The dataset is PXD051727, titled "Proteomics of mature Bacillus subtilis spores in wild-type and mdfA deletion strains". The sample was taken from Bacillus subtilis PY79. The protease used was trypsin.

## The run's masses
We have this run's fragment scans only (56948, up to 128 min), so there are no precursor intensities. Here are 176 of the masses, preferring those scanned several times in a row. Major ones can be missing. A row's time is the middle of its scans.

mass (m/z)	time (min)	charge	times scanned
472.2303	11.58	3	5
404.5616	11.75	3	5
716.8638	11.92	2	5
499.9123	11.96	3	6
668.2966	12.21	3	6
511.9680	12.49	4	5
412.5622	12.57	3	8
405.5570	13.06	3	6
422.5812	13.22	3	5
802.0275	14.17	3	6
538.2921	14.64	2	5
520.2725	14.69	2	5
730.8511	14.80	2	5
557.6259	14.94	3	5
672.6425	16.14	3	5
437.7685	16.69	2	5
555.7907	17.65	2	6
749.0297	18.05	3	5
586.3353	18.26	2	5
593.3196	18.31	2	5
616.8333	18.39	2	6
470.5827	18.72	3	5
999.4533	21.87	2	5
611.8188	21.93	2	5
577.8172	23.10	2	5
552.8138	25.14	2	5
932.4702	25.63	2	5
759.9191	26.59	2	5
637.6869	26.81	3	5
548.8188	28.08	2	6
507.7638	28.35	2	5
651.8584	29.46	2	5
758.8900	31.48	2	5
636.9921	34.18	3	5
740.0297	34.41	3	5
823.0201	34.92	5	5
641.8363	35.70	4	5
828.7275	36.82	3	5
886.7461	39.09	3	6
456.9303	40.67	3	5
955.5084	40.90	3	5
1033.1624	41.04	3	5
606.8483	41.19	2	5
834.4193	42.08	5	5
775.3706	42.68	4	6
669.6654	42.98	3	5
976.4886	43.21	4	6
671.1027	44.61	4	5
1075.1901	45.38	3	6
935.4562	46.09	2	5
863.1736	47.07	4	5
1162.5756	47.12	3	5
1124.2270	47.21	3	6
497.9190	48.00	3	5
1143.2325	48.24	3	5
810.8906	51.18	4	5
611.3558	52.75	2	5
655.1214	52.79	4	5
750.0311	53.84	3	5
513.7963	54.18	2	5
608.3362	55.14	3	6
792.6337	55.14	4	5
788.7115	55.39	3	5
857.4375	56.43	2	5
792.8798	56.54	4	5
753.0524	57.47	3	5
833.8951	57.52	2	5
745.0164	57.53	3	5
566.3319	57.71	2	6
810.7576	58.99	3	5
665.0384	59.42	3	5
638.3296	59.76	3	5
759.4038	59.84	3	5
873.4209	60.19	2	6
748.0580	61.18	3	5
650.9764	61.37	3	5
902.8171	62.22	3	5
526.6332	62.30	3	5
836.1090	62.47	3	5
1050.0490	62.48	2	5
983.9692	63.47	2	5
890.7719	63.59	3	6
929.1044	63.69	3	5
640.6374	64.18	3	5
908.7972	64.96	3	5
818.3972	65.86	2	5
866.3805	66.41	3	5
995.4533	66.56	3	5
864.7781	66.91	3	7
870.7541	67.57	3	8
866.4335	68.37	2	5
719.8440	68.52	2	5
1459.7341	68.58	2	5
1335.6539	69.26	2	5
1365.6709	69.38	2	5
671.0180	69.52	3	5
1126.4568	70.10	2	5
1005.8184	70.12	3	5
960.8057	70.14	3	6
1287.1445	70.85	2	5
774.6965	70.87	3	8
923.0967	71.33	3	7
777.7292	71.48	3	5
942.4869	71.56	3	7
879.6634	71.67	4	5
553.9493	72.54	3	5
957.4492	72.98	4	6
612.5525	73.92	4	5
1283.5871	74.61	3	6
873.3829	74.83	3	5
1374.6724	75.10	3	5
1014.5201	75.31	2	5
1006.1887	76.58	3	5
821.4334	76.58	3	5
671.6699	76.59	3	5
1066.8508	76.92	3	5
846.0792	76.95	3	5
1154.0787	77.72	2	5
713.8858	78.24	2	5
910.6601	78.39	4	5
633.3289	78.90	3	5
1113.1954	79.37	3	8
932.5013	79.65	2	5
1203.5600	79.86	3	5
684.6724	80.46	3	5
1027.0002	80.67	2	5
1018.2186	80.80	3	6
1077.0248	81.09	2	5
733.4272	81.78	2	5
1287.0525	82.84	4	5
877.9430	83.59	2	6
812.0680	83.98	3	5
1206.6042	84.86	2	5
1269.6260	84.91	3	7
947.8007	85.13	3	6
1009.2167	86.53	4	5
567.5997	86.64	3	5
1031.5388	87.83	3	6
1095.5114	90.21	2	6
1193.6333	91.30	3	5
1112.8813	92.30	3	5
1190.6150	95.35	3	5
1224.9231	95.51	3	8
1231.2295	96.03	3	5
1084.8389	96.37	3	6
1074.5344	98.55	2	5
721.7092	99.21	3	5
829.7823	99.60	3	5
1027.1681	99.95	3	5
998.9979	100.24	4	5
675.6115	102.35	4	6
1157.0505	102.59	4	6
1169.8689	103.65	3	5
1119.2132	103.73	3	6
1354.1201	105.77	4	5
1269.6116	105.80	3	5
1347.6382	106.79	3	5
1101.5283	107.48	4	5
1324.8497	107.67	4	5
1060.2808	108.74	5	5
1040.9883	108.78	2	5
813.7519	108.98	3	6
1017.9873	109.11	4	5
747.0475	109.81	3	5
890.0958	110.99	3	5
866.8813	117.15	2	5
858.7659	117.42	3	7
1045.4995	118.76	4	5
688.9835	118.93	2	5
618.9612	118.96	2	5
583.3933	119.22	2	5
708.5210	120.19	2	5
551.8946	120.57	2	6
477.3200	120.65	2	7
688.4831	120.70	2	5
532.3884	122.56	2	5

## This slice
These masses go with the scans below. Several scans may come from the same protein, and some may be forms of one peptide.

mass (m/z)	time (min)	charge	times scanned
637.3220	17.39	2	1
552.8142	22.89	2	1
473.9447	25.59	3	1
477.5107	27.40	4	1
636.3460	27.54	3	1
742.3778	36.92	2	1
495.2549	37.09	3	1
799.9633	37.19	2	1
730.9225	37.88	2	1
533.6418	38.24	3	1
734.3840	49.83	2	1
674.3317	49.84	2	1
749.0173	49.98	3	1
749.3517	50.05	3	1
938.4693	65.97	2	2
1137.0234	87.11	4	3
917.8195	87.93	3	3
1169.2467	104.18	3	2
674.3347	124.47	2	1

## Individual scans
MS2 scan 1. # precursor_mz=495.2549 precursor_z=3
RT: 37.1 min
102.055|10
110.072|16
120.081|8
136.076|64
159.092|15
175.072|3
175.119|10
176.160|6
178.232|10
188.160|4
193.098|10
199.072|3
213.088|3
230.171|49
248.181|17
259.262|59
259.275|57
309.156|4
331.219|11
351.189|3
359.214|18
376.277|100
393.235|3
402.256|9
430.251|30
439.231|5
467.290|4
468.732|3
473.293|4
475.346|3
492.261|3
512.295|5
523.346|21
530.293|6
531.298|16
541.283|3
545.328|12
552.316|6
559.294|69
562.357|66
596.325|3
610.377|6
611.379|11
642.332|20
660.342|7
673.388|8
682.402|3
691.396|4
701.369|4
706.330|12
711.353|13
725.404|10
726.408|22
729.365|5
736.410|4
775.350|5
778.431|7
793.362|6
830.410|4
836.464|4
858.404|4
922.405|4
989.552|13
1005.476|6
Match: [TMT6plex]-EAEM[Oxidation]SEWK[TMT6plex]
P(correct): 99%
Peak annotations: 102.06 imm. E | 159.09 imm. W | 230.17 cleaved tag | 331.22 a1 | 359.21 b1 | 376.28 y1 | 402.26 a2 | 430.25 b2 | 531.30 a3 | 541.28 b3-H2O | 545.33 y2-NH3 | 559.29 b3 | 562.36 y2 | 642.33 b4-CH4SO | 673.39 y3-H2O | 691.40 y3 | 706.33 b4 | 729.37 b5-CH4SO | 775.35 b5-H2O | 778.43 y4 | 793.36 b5 | 858.40 b6-CH4SO | 922.41 b6

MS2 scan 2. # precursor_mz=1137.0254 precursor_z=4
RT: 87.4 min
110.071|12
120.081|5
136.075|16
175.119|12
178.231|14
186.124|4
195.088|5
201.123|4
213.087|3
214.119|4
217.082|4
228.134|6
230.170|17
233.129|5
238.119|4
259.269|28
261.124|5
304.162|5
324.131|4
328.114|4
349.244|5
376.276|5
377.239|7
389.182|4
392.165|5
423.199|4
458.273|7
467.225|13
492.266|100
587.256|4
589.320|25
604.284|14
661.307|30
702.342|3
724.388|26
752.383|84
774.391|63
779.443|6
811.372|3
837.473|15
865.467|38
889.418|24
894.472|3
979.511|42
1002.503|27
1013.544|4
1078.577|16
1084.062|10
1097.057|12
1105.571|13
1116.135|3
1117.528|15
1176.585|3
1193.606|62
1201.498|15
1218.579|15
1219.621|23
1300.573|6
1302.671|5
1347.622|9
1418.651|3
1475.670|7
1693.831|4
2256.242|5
Match: [TMT6plex]-FDPYINVDPGTM[Oxidation]SPYQHGEVFVTDDGAETDLDLGHYER
P(correct): 98%
Peak annotations: 110.07 imm. H | 120.08 imm. F | 136.08 imm. Y | 175.12 y1 | 186.12 int(NV-CO) | 195.09 int(HG) | 201.12 int(VT) | 213.09 int(DP) | 214.12 int(NV) | 217.08 int(TD) | 228.13 int(IN) | 230.17 cleaved tag | 233.13 int(PY-CO) | 261.12 int(PY) | 304.16 y2 | 324.13 int(HGE) | 349.24 a1 | 377.24 b1 | 389.18 int(PYQ) | 423.20 int(HGEV) | 467.23 y3 | 492.27 b2 | 587.26 y4-NH3 | 589.32 b3 | 604.28 y4 | 661.31 y5 | 702.34 int(PYINVD) | 724.39 a4 | 752.38 b4 | 774.39 y6 | 837.47 a5 | 865.47 b5 | 889.42 y7 | 979.51 b6 | 1002.50 y8 | 1078.58 b7 | 1117.53 y9 | 1176.59 b8-NH3 | 1193.61 b8 | 1218.58 y10 | 1347.62 y11 | 1418.65 y12 | 1475.67 y13

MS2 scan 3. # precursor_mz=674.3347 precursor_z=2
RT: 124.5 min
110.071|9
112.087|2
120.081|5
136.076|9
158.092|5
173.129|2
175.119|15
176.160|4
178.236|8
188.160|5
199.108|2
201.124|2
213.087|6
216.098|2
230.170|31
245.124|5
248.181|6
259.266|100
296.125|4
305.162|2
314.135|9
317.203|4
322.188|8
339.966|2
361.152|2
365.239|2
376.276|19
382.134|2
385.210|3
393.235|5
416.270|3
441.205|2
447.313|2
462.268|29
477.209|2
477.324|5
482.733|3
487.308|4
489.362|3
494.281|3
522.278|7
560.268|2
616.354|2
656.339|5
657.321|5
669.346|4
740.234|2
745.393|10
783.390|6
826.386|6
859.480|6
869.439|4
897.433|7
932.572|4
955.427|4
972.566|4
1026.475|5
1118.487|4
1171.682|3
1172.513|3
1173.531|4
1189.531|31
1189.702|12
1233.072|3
Match: [TMT6plex]-YEFNNEFR
P(correct): 90%
Peak annotations: 112.09 imm. R-NH3 | 120.08 imm. F | 136.08 imm. Y | 158.09 y1-NH3 | 175.12 y1 | 230.17 cleaved tag | 305.16 y2-NH3 | 322.19 y2 | 365.24 a1 | 393.24 b1 | 494.28 a2 | 522.28 b2 | 669.35 b3 | 783.39 b4 | 826.39 y6 | 869.44 a5 | 897.43 b5 | 955.43 y7 | 1026.48 b6

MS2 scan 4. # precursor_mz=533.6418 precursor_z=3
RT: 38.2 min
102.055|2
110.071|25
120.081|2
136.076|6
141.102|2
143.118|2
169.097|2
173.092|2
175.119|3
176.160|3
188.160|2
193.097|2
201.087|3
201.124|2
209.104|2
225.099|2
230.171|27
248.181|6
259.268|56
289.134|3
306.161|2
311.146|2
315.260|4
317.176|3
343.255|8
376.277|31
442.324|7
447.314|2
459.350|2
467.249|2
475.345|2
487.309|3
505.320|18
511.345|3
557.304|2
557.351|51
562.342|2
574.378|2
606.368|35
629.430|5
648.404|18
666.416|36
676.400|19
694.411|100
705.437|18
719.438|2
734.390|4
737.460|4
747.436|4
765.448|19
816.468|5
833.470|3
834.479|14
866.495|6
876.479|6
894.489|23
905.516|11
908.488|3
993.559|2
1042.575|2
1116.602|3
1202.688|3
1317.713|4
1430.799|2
Match: [TMT6plex]-IVDHAEVTEK[TMT6plex]
P(correct): 99%
Peak annotations: 102.06 imm. E | 110.07 imm. H | 173.09 int(AE-CO) | 201.09 int(AE) | 201.12 int(VT) | 209.10 int(HA) | 230.17 cleaved tag | 315.26 a1 | 343.26 b1 | 376.28 y1 | 442.32 b2 | 487.31 y2-H2O | 505.32 y2 | 557.35 b3 | 606.37 y3 | 666.42 a4 | 676.40 b4-H2O | 694.41 b4 | 705.44 y4 | 747.44 b5-H2O | 765.45 b5 | 816.47 y5-H2O | 834.48 y5 | 866.50 a6 | 876.48 b6-H2O | 894.49 b6 | 905.52 y6 | 993.56 b7 | 1042.58 y7

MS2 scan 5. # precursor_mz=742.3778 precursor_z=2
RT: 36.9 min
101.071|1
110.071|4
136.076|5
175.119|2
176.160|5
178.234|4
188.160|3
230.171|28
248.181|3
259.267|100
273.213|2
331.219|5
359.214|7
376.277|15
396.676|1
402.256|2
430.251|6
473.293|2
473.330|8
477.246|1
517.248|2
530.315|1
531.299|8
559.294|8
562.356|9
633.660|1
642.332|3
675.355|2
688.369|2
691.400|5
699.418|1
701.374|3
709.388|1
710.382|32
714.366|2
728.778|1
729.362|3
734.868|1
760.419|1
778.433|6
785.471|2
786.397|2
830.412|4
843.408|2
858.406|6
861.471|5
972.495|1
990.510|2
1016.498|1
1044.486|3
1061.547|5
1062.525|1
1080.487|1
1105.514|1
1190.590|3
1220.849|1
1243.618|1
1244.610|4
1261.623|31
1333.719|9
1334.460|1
The same neutral mass as scan 1, at another charge and at about the same time. Shared peaks include that scan's b1, b2, b3, y1, y2, y3 and y4.
Match: [TMT6plex]-EAEM[Oxidation]SEWK[TMT6plex]
P(correct): 99%
Peak annotations: 230.17 cleaved tag | 331.22 a1 | 359.21 b1 | 376.28 y1 | 402.26 a2 | 430.25 b2 | 531.30 a3 | 559.29 b3 | 562.36 y2 | 642.33 b4-CH4SO | 691.40 y3 | 710.38 precursor-CH4SO++ | 729.36 b5-CH4SO | 760.42 y4-H2O | 778.43 y4 | 858.41 b6-CH4SO | 861.47 y5-CH4SO | 990.51 y6-CH4SO | 1044.49 b7-CH4SO | 1061.55 y7-CH4SO

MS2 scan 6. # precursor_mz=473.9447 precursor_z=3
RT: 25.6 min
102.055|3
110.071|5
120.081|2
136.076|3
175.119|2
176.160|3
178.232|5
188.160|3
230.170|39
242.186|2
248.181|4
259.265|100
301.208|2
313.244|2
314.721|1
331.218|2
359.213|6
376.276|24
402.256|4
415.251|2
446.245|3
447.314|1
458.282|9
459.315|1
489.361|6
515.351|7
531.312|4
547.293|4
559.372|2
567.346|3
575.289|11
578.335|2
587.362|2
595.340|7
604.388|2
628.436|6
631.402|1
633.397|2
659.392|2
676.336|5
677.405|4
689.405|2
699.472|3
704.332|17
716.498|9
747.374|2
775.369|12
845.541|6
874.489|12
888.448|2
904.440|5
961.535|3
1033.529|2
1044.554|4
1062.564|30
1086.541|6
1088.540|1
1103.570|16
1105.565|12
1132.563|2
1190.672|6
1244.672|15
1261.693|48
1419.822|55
Match: [TMT6plex]-ESEEALRK[TMT6plex]
P(correct): 99%
Peak annotations: 102.06 imm. E | 230.17 cleaved tag | 314.72 y3-NH3++ | 331.22 a1 | 359.21 b1 | 376.28 y1 | 446.25 b2 | 515.35 y2-NH3 | 531.31 y7++ | 547.29 a3 | 575.29 b3 | 628.44 y3-NH3 | 676.34 a4 | 699.47 y4-NH3 | 704.33 b4 | 716.50 y4 | 747.37 a5 | 775.37 b5 | 845.54 y5 | 888.45 b6 | 1044.55 b7 | 1419.82 precursor

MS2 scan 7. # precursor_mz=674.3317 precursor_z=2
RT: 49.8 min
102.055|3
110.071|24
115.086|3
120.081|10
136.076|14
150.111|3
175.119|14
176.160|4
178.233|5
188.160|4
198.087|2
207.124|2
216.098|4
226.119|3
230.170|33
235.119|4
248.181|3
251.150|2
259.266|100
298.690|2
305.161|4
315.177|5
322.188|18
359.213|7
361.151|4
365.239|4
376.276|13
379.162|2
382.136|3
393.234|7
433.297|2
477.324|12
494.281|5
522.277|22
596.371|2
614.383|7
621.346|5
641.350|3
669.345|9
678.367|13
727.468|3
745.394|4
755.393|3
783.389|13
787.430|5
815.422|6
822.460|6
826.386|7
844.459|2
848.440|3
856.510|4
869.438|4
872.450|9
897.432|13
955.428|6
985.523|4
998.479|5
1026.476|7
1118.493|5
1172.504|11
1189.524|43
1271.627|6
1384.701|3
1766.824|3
The same precursor as scan 3, but 75 min earlier. Shared peaks include scan 3's b3, b4, b5, b6, y1, y2, y6 and y7.
Match: [TMT6plex]-YEFNNEFR
P(correct): 99%
Peak annotations: 102.06 imm. E | 120.08 imm. F | 136.08 imm. Y | 175.12 y1 | 230.17 cleaved tag | 305.16 y2-NH3 | 322.19 y2 | 365.24 a1 | 393.23 b1 | 494.28 a2 | 522.28 b2 | 641.35 a3 | 669.35 b3 | 755.39 a4 | 783.39 b4 | 826.39 y6 | 869.44 a5 | 897.43 b5 | 955.43 y7 | 998.48 a6 | 1026.48 b6

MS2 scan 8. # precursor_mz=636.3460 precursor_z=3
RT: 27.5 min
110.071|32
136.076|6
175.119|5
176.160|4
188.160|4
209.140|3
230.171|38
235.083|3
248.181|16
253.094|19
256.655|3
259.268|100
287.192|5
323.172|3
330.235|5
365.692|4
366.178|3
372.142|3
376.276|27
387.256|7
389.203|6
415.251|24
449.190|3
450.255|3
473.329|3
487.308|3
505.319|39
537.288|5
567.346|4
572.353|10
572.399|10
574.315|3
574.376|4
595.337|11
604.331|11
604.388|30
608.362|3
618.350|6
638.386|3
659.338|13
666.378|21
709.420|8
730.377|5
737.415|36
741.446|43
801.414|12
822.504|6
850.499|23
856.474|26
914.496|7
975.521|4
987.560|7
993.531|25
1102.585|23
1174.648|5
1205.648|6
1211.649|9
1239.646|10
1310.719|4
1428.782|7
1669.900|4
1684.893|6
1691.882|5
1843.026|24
Match: [TMT6plex]-GQPM[Oxidation]AAIHDHVEK[TMT6plex]
P(correct): 99%
Peak annotations: 110.07 imm. H | 230.17 cleaved tag | 287.19 b1 | 366.18 int(IHD) | 376.28 y1 | 387.26 a2 | 415.25 b2 | 487.31 y2-H2O | 505.32 y2 | 595.34 b4-CH4SO | 604.39 y3 | 659.34 b4 | 666.38 b5-CH4SO | 730.38 b5 | 737.42 b6-CH4SO | 741.45 y4 | 801.41 b6 | 850.50 b7-CH4SO | 856.47 y5 | 914.50 b7 | 975.52 y6-H2O | 987.56 b8-CH4SO | 993.53 y6 | 1102.59 b9-CH4SO | 1239.65 b10-CH4SO | 1428.78 y11-CH4SO

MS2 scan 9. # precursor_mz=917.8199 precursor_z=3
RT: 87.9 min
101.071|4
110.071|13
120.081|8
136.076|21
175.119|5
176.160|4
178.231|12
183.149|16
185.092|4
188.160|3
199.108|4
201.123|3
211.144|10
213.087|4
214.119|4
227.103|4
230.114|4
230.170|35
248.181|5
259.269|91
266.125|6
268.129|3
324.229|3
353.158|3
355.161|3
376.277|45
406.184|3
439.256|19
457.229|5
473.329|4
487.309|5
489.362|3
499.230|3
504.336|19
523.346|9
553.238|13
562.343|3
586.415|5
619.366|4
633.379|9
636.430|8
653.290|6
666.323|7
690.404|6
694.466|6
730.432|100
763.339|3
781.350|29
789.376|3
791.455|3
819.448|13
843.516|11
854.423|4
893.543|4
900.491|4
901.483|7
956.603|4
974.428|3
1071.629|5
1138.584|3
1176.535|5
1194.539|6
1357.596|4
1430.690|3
Match: GAHSAEIDPSTQYPIIDLLPEQK[TMT6plex]
P(correct): 99%
Peak annotations: 101.07 a2 | 110.07 imm. H | 136.08 imm. Y | 183.15 int(PI-CO) | 185.09 int(PS) | 199.11 int(PE-CO) | 211.14 int(PI) | 213.09 int(DP) | 227.10 int(PE) | 230.11 int(TQ) | 230.17 cleaved tag | 266.13 b3 | 324.23 int(PII) | 353.16 b4 | 355.16 int(PEQ) | 376.28 y1 | 406.18 b5-H2O | 439.26 int(PIID) | 487.31 y2-NH3 | 504.34 y2 | 553.24 b6 | 633.38 y3 | 666.32 b7 | 730.43 y4 | 763.34 b8-H2O | 781.35 b8 | 843.52 y5 | 956.60 y6 | 1071.63 y7 | 1176.54 b12-H2O | 1194.54 b12 | 1357.60 b13

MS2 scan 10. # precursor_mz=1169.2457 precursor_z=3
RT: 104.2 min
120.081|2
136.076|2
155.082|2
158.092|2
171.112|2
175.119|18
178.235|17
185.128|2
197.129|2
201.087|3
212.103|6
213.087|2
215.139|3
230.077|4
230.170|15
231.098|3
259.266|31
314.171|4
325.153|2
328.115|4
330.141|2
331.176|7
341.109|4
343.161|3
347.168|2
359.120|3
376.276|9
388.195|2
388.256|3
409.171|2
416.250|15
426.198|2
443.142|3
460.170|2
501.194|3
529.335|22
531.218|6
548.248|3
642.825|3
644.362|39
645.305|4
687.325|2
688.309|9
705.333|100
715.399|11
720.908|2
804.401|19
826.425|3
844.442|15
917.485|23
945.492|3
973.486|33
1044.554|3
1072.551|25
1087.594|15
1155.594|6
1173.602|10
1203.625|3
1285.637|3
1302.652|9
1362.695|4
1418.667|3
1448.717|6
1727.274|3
Match: [TMT6plex]-WIN[Deamidated]AEEVTENN[Deamidated]IAELTSGTDGIIVPGGFGDR
P(correct): 40%
Alternative assignments: [TMT6plex]-WIN[Deamidated]AEEVTEN[Deamidated]NIAELTSGTDGIIVPGGFGDR, 30%; [TMT6plex]-WIN[Deamidated]AEEVTENNIAELTSGTDGIIVPGGFGDR as its M+1 isotope, 25%
Peak annotations for the first candidate: 120.08 imm. F | 155.08 int(PG) | 158.09 y1-NH3 | 171.11 int(GI) | 175.12 y1 | 185.13 int(IA) | 197.13 int(VP) | 201.09 int(AE) | 212.10 int(PGG) | 213.09 int(TE-H2O) | 215.14 int(LT) | 230.08 int(NN[Deamidated]) | 230.17 cleaved tag | 231.10 int(TE) | 314.17 int(IAE) | 330.14 y3-NH3 | 341.11 int(ENN[Deamidated]-H2O) | 343.16 int(NN[Deamidated]I) | 347.17 y3 | 359.12 int(ENN[Deamidated]) | 388.26 a1 | 416.25 b1 | 460.17 int(TENN[Deamidated]) | 529.34 b2 | 531.22 int(PGGFGD) | 644.36 b3 | 687.33 y7-H2O | 688.31 y7-NH3 | 705.33 y7 | 715.40 b4 | 804.40 y8 | 826.43 b5-H2O | 844.44 b5 | 917.49 y9 | 945.49 a6 | 973.49 b6 | 1044.55 a7 | 1072.55 b7 | 1087.59 y11 | 1155.59 b8-H2O | 1173.60 b8 | 1302.65 b9

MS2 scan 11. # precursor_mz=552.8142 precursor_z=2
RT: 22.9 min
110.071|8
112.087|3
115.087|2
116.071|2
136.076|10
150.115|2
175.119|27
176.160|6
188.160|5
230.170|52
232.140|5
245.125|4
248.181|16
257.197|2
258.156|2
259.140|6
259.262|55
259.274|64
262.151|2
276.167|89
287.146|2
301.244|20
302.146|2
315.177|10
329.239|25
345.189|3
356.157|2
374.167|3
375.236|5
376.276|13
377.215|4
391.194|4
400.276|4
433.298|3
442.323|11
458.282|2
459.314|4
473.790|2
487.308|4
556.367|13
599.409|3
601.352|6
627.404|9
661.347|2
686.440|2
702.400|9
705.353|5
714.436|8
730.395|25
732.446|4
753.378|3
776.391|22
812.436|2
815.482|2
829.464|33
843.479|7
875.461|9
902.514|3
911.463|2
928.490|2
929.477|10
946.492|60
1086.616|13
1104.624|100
Match: [TMT6plex]-VASGGELSR
P(correct): 99%
Peak annotations: 112.09 imm. R-NH3 | 175.12 y1 | 230.17 cleaved tag | 245.13 y2-NH3 | 262.15 y2 | 301.24 a1 | 329.24 b1 | 375.24 y3 | 400.28 b2 | 459.31 a3 | 487.31 b3 | 601.35 b5 | 702.40 a6 | 705.35 y7 | 730.40 b6 | 776.39 y8 | 815.48 a7 | 843.48 b7 | 1104.62 precursor

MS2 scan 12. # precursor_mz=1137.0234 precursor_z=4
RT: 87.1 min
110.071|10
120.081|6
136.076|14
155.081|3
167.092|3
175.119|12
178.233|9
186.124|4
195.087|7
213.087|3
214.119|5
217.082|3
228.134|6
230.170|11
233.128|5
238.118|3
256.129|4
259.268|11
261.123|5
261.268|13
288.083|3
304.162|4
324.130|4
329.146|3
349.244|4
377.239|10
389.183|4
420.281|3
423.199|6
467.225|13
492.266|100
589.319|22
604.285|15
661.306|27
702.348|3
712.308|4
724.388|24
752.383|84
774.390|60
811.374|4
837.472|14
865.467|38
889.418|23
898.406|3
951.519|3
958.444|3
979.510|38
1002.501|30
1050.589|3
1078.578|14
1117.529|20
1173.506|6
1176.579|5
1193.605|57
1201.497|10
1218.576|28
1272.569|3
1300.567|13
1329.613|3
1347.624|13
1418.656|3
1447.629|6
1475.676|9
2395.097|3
The same precursor as scan 2 and at about the same time. The peaks in common include that scan's y6, y7, y8, y9, y10, y11, y12 and y13.
Match: [TMT6plex]-FDPYINVDPGTM[Oxidation]SPYQHGEVFVTDDGAETDLDLGHYER
P(correct): 98%
Peak annotations: 110.07 imm. H | 120.08 imm. F | 136.08 imm. Y | 155.08 int(PG) | 167.09 int(HG-CO) | 175.12 y1 | 186.12 int(NV-CO) | 195.09 int(HG) | 213.09 int(DP) | 214.12 int(NV) | 217.08 int(TD) | 228.13 int(IN) | 230.17 cleaved tag | 233.13 int(PY-CO) | 238.12 int(PGT-H2O) | 256.13 int(PGT) | 261.12 int(PY) | 288.08 int(DDG) | 304.16 y2 | 324.13 int(HGE) | 329.15 int(NVD) | 349.24 a1 | 377.24 b1 | 389.18 int(PYQ) | 423.20 int(HGEV) | 467.23 y3 | 492.27 b2 | 589.32 b3 | 604.29 y4 | 661.31 y5 | 702.35 int(PYINVD) | 712.31 int(PYQHGE) | 724.39 a4 | 752.38 b4 | 774.39 y6 | 837.47 a5 | 865.47 b5 | 889.42 y7 | 951.52 a6 | 979.51 b6 | 1002.50 y8 | 1050.59 a7 | 1078.58 b7 | 1117.53 y9 | 1176.58 b8-NH3 | 1193.61 b8 | 1218.58 y10 | 1329.61 y11-H2O | 1347.62 y11 | 1418.66 y12 | 1475.68 y13

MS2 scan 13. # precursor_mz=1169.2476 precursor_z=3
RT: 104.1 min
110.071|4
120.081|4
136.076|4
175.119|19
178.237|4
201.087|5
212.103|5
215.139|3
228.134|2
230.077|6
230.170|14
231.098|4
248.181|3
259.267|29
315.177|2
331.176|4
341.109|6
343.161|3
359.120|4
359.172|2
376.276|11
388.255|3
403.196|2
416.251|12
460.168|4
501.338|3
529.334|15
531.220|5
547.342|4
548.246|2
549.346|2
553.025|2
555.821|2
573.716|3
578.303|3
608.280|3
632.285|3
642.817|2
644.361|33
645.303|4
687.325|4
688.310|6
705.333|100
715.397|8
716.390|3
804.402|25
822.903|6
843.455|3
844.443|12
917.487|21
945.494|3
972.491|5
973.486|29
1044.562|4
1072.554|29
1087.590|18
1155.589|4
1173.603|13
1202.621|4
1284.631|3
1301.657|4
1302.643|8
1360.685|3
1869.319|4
Match: [TMT6plex]-WIN[Deamidated]AEEVTENN[Deamidated]IAELTSGTDGIIVPGGFGDR
P(correct): 45%
Alternative assignments: [TMT6plex]-WIN[Deamidated]AEEVTEN[Deamidated]NIAELTSGTDGIIVPGGFGDR, 40%; [TMT6plex]-WIN[Deamidated]AEEVTENNIAELTSGTDGIIVPGGFGDR as its M+1 isotope, 15%
Peak annotations for the first candidate: 120.08 imm. F | 175.12 y1 | 201.09 int(AE) | 212.10 int(PGG) | 215.14 int(LT) | 230.08 int(NN[Deamidated]) | 230.17 cleaved tag | 231.10 int(TE) | 341.11 int(ENN[Deamidated]-H2O) | 343.16 int(NN[Deamidated]I) | 359.12 int(ENN[Deamidated]) | 359.17 int(PGGF) | 388.26 a1 | 416.25 b1 | 460.17 int(TENN[Deamidated]) | 501.34 a2 | 529.33 b2 | 531.22 int(PGGFGD) | 608.28 y6 | 644.36 b3 | 687.33 y7-H2O | 688.31 y7-NH3 | 705.33 y7 | 715.40 b4 | 804.40 y8 | 844.44 b5 | 917.49 y9 | 945.49 a6 | 973.49 b6 | 1044.56 a7 | 1072.55 b7 | 1087.59 y11 | 1155.59 b8-H2O | 1173.60 b8 | 1202.62 y12 | 1284.63 b9-H2O | 1302.64 b9 | 1360.69 y14

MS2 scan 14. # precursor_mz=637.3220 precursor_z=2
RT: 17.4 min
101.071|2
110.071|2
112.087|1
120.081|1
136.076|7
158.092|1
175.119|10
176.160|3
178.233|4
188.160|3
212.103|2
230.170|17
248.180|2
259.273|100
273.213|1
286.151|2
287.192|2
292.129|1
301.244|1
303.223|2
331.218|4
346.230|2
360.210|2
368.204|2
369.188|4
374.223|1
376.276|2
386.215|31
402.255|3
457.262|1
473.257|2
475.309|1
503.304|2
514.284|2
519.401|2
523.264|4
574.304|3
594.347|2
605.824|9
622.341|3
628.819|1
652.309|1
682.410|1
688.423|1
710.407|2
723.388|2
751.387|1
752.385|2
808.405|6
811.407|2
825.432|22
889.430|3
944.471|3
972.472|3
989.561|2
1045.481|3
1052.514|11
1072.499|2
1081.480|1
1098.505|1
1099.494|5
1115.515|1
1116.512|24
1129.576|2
Match: [TMT6plex]-TYQEGYQR
P(correct): 90%
Peak annotations: 101.07 imm. Q | 112.09 imm. R-NH3 | 136.08 imm. Y | 158.09 y1-NH3 | 175.12 y1 | 230.17 cleaved tag | 286.15 y2-NH3 | 303.22 a1 | 331.22 b1 | 523.26 y4 | 594.35 a3 | 622.34 b3 | 652.31 y5 | 723.39 a4 | 751.39 b4 | 808.41 b5

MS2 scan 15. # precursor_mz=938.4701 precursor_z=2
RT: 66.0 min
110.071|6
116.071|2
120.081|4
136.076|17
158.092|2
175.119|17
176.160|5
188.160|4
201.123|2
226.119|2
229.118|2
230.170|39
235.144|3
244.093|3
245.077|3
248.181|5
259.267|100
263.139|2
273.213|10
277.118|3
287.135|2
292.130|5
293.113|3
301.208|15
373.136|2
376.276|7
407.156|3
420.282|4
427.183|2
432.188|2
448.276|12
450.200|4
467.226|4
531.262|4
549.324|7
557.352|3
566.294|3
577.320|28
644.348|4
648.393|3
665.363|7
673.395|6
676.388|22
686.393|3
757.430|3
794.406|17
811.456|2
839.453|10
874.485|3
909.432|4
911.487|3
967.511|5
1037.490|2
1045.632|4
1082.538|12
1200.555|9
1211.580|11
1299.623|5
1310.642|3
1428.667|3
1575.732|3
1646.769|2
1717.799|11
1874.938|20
Match: [TMT6plex]-AFEVYQDEVVYER
P(correct): 99%
Peak annotations: 120.08 imm. F | 136.08 imm. Y | 158.09 y1-NH3 | 175.12 y1 | 201.12 int(EV-CO) | 229.12 int(EV) | 230.17 cleaved tag | 235.14 int(VY-CO) | 244.09 int(QD) | 245.08 int(DE) | 263.14 int(VY) | 273.21 a1 | 277.12 int(FE) | 287.14 y2-NH3 | 292.13 int(YQ) | 293.11 int(YE) | 301.21 b1 | 373.14 int(QDE) | 407.16 int(YQD) | 420.28 a2 | 448.28 b2 | 450.20 y3-NH3 | 467.23 y3 | 549.32 a3 | 566.29 y4 | 577.32 b3 | 648.39 a4 | 665.36 y5 | 676.39 b4 | 794.41 y6 | 811.46 a5 | 839.45 b5 | 909.43 y7 | 967.51 b6 | 1037.49 y8 | 1082.54 b7 | 1200.56 y9 | 1211.58 b8 | 1299.62 y10 | 1310.64 b9 | 1428.67 y11 | 1575.73 y12

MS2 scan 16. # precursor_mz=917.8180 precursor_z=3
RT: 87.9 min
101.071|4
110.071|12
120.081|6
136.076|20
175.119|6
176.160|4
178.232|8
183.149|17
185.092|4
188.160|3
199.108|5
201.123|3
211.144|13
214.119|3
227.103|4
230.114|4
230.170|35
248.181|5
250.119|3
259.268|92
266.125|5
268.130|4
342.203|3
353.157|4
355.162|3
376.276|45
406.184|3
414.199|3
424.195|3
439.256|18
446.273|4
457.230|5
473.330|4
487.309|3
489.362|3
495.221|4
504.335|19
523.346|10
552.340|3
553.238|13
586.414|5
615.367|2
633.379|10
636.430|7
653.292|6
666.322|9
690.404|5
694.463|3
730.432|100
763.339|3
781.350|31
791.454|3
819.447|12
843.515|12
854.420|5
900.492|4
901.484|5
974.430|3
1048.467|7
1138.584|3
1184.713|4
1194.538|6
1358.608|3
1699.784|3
Same precursor as scan 9 and at about the same time. Shared peaks include scan 9's b7, b8, b12, y1, y2, y3, y4 and y5.
Match: GAHSAEIDPSTQYPIIDLLPEQK[TMT6plex]
P(correct): 99%
Peak annotations: 101.07 a2 | 110.07 imm. H | 136.08 imm. Y | 183.15 int(PI-CO) | 185.09 int(PS) | 199.11 int(PE-CO) | 211.14 int(PI) | 227.10 int(PE) | 230.11 int(TQ) | 230.17 cleaved tag | 266.13 b3 | 342.20 int(IID) | 353.16 b4 | 355.16 int(PEQ) | 376.28 y1 | 406.18 b5-H2O | 414.20 int(PSTQ) | 424.20 b5 | 439.26 int(PIID) | 487.31 y2-NH3 | 504.34 y2 | 552.34 int(PIIDL) | 553.24 b6 | 615.37 y3-H2O | 633.38 y3 | 666.32 b7 | 730.43 y4 | 763.34 b8-H2O | 781.35 b8 | 843.52 y5 | 1048.47 b11-H2O | 1184.71 y8 | 1194.54 b12

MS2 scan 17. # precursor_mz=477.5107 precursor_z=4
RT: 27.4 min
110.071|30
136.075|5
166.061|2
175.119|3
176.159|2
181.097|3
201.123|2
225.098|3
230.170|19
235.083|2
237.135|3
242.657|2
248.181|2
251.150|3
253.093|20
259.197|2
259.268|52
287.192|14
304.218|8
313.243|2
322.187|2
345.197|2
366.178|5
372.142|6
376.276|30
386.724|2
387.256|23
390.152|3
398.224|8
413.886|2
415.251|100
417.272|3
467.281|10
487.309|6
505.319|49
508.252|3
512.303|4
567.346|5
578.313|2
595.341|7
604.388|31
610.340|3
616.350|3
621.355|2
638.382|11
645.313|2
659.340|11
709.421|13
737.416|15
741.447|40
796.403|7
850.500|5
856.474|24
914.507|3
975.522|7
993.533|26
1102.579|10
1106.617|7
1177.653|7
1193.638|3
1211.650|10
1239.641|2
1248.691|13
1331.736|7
Same neutral mass as scan 8, in a different charge state and at about the same time. The peaks in common include that scan's b2, b4, y1, y2, y3, y4, y5 and y6.
Match: [TMT6plex]-GQPM[Oxidation]AAIHDHVEK[TMT6plex]
P(correct): 99%
Peak annotations: 110.07 imm. H | 225.10 int(HD-CO) | 230.17 cleaved tag | 237.14 int(HV) | 251.15 int(IH) | 253.09 int(HD) | 259.20 a1 | 287.19 b1 | 322.19 int(AIH) | 366.18 int(IHD) | 376.28 y1 | 387.26 a2 | 390.15 int(HDH) | 398.22 b2-NH3 | 415.25 b2 | 487.31 y2-H2O | 505.32 y2 | 512.30 b3 | 595.34 b4-CH4SO | 604.39 y3 | 659.34 b4 | 737.42 b6-CH4SO | 741.45 y4 | 850.50 b7-CH4SO | 856.47 y5 | 975.52 y6-H2O | 993.53 y6 | 1102.58 b9-CH4SO | 1106.62 y7 | 1177.65 y8 | 1239.64 b10-CH4SO | 1248.69 y9 | 1331.74 y10-CH4SO

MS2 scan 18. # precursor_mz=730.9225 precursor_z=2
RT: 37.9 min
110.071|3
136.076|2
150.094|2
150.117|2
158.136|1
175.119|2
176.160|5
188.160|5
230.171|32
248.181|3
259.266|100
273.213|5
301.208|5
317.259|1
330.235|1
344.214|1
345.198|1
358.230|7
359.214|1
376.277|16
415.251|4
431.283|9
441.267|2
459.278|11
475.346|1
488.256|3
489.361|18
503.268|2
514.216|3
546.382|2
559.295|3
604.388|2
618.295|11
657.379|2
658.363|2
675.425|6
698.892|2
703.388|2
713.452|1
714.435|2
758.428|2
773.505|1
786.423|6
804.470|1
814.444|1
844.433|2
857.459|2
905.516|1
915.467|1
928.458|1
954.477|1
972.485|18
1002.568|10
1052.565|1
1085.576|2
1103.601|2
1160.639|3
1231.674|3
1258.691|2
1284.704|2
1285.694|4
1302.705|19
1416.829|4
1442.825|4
Match: [TMT6plex]-EEAVQEGIK[TMT6plex]
P(correct): 99%
Peak annotations: 230.17 cleaved tag | 359.21 b1 | 376.28 y1 | 488.26 b2 | 489.36 y2 | 546.38 y3 | 559.30 b3 | 658.36 b4 | 675.43 y4 | 758.43 a5 | 786.42 b5 | 915.47 b6 | 954.48 b7-H2O | 972.49 b7 | 1085.58 b8

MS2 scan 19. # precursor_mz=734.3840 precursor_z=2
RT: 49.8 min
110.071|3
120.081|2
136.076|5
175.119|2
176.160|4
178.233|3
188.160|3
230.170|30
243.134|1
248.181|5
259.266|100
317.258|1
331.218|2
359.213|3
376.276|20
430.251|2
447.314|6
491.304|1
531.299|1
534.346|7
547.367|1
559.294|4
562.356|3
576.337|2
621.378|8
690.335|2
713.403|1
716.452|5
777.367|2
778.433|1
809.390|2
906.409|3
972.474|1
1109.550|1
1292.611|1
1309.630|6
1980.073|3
Compared with scan 5, the neutral mass is about 15.99 Da lighter. Recurring here: scan 5's b1, b2, b3, y1, y2 and y4.
Match: [TMT6plex]-EAEMSEWK[TMT6plex]
P(correct): 99%
Peak annotations: 230.17 cleaved tag | 331.22 a1 | 359.21 b1 | 376.28 y1 | 430.25 b2 | 531.30 a3 | 559.29 b3 | 562.36 y2 | 690.34 b4 | 777.37 b5 | 778.43 y4 | 906.41 b6 | 1109.55 y7

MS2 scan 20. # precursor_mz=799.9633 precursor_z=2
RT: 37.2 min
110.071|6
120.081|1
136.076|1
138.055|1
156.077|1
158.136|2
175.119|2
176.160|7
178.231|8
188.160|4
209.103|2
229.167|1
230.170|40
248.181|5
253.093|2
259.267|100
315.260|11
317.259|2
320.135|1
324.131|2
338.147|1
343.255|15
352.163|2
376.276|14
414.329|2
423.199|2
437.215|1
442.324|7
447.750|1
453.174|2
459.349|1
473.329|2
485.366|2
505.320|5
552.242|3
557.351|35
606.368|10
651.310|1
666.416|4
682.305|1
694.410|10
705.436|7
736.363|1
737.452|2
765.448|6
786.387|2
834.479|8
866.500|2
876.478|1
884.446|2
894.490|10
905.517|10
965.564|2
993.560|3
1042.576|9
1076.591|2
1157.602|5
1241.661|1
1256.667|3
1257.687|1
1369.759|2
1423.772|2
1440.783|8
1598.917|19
Same neutral mass as scan 4, at another charge. Shared peaks include scan 4's b7, y1, y2, y3, y4, y5, y6 and y7.
Match: [TMT6plex]-IVDHAEVTEK[TMT6plex]
P(correct): 99%
Peak annotations: 110.07 imm. H | 209.10 int(HA) | 230.17 cleaved tag | 253.09 int(DH) | 315.26 a1 | 320.14 int(HAE-H2O) | 324.13 int(DHA) | 338.15 int(HAE) | 343.26 b1 | 352.16 int(VDH) | 376.28 y1 | 414.33 a2 | 423.20 int(VDHA) | 437.22 int(HAEV) | 442.32 b2 | 447.75 b6++ | 453.17 int(DHAE) | 505.32 y2 | 557.35 b3 | 606.37 y3 | 666.42 a4 | 694.41 b4 | 705.44 y4 | 737.45 a5 | 765.45 b5 | 834.48 y5 | 866.50 a6 | 876.48 b6-H2O | 894.49 b6 | 905.52 y6 | 965.56 a7 | 993.56 b7 | 1042.58 y7 | 1076.59 b8-H2O | 1157.60 y8 | 1256.67 y9 | 1598.92 precursor

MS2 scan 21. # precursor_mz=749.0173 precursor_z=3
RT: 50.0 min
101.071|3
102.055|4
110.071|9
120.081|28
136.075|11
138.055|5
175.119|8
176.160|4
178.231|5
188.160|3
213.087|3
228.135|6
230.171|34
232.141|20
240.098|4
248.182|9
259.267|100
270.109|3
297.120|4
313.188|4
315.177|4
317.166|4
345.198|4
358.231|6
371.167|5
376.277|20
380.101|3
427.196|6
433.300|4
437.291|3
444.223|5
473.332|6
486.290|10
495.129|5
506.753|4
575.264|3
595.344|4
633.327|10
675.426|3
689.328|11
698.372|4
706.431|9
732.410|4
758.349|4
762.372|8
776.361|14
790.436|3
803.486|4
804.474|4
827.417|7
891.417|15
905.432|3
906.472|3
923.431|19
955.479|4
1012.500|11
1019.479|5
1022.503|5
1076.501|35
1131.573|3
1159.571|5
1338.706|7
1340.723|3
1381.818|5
Match: [TMT6plex]-QQM[Oxidation]EEQGFVFSGTSPDGR
P(correct): 99%
Peak annotations: 101.07 imm. Q | 102.06 imm. E | 120.08 imm. F | 175.12 y1 | 230.17 cleaved tag | 232.14 y2 | 270.11 int(PDG) | 358.23 b1 | 427.20 y4-NH3 | 444.22 y4 | 486.29 b2 | 633.33 b3 | 689.33 y7 | 698.37 b4-CH4SO | 758.35 y8-H2O | 762.37 b4 | 776.36 y8 | 827.42 b5-CH4SO | 891.42 b5 | 905.43 y9-H2O | 923.43 y9 | 955.48 b6-CH4SO | 1012.50 b7-CH4SO | 1019.48 b6 | 1022.50 y10 | 1076.50 b7 | 1159.57 b8-CH4SO

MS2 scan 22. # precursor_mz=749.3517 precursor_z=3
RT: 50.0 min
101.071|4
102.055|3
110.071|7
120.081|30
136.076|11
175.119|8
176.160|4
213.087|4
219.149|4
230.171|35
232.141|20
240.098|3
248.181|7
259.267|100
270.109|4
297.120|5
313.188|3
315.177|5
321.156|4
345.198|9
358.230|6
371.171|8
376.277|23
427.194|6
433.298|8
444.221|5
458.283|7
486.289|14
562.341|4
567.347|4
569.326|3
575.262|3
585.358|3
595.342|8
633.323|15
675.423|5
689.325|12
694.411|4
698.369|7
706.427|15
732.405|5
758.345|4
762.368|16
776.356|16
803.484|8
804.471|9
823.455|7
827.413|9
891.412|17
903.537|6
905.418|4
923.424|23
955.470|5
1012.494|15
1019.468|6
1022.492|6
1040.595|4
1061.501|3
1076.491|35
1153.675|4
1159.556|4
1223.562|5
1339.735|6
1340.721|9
Match: [TMT6plex]-QQM[Oxidation]EEQGFVFSGTSPDGR as its M+1 isotope
P(correct): 99%
Peak annotations: 101.07 imm. Q | 102.06 imm. E | 120.08 imm. F | 175.12 y1 | 230.17 cleaved tag | 232.14 y2 | 270.11 int(PDG) | 358.23 b1 | 427.19 y4-NH3 | 444.22 y4 | 486.29 b2 | 569.33 b3-CH4SO | 633.32 b3 | 689.33 y7 | 698.37 b4-CH4SO | 758.35 y8-H2O | 762.37 b4 | 776.36 y8 | 827.41 b5-CH4SO | 891.41 b5 | 905.42 y9-H2O | 923.42 y9 | 955.47 b6-CH4SO | 1012.49 b7-CH4SO | 1019.47 b6 | 1022.49 y10 | 1076.49 b7 | 1159.56 b8-CH4SO | 1223.56 b8

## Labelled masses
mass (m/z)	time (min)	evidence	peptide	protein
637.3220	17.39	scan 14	[TMT6plex]-TYQEGYQR	recN
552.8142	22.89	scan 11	[TMT6plex]-VASGGELSR	recN
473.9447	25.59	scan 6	[TMT6plex]-ESEEALRK[TMT6plex]	yqfD
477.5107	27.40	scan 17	[TMT6plex]-GQPM[Oxidation]AAIHDHVEK[TMT6plex]	yqfD
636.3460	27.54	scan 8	[TMT6plex]-GQPM[Oxidation]AAIHDHVEK[TMT6plex]	yqfD
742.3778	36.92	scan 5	[TMT6plex]-EAEM[Oxidation]SEWK[TMT6plex]	pyrG
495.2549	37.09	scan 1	[TMT6plex]-EAEM[Oxidation]SEWK[TMT6plex]	pyrG
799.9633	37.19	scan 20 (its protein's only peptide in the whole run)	[TMT6plex]-IVDHAEVTEK[TMT6plex]	rsmA (rests on one peptide)
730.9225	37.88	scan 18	[TMT6plex]-EEAVQEGIK[TMT6plex]	yqfD
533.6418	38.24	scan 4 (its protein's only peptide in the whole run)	[TMT6plex]-IVDHAEVTEK[TMT6plex]	rsmA (rests on one peptide)
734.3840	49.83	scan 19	[TMT6plex]-EAEMSEWK[TMT6plex]	pyrG
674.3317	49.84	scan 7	[TMT6plex]-YEFNNEFR	pyrG
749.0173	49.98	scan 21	[TMT6plex]-QQM[Oxidation]EEQGFVFSGTSPDGR	pyrG
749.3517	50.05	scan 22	[TMT6plex]-QQM[Oxidation]EEQGFVFSGTSPDGR as its M+1 isotope	pyrG
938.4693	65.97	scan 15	[TMT6plex]-AFEVYQDEVVYER	pyrG
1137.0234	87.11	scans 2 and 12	[TMT6plex]-FDPYINVDPGTM[Oxidation]SPYQHGEVFVTDDGAETDLDLGHYER	pyrG
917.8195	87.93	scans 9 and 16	GAHSAEIDPSTQYPIIDLLPEQK[TMT6plex]	pyrG
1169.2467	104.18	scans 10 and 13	[TMT6plex]-WIN[Deamidated]AEEVTENN[Deamidated]IAELTSGTDGIIVPGGFGDR (modification uncertain)	pyrG
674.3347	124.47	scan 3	[TMT6plex]-YEFNNEFR	pyrG

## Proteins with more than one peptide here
- Scans 1, 2, 3, 5, 7, 9, 10, 12, 13, 15, 16, 19, 21 and 22: 7 peptides of CTP synthase (pyrG, P13242). These scans cover residues 40-77, 271-278, 328-358, 400-422, 446-458 and 463-488 of its 535 residues.
- Scans 6, 8, 17 and 18: 3 peptides of Uncharacterized protein YqfD (yqfD, P54469). These scans cover residues 208-220, 324-331 and 335-343 of its 398 residues.
- Scans 11 and 14: 2 peptides of DNA repair protein RecN (recN, P17894). These scans cover residues 161-168 and 445-453 of its 576 residues.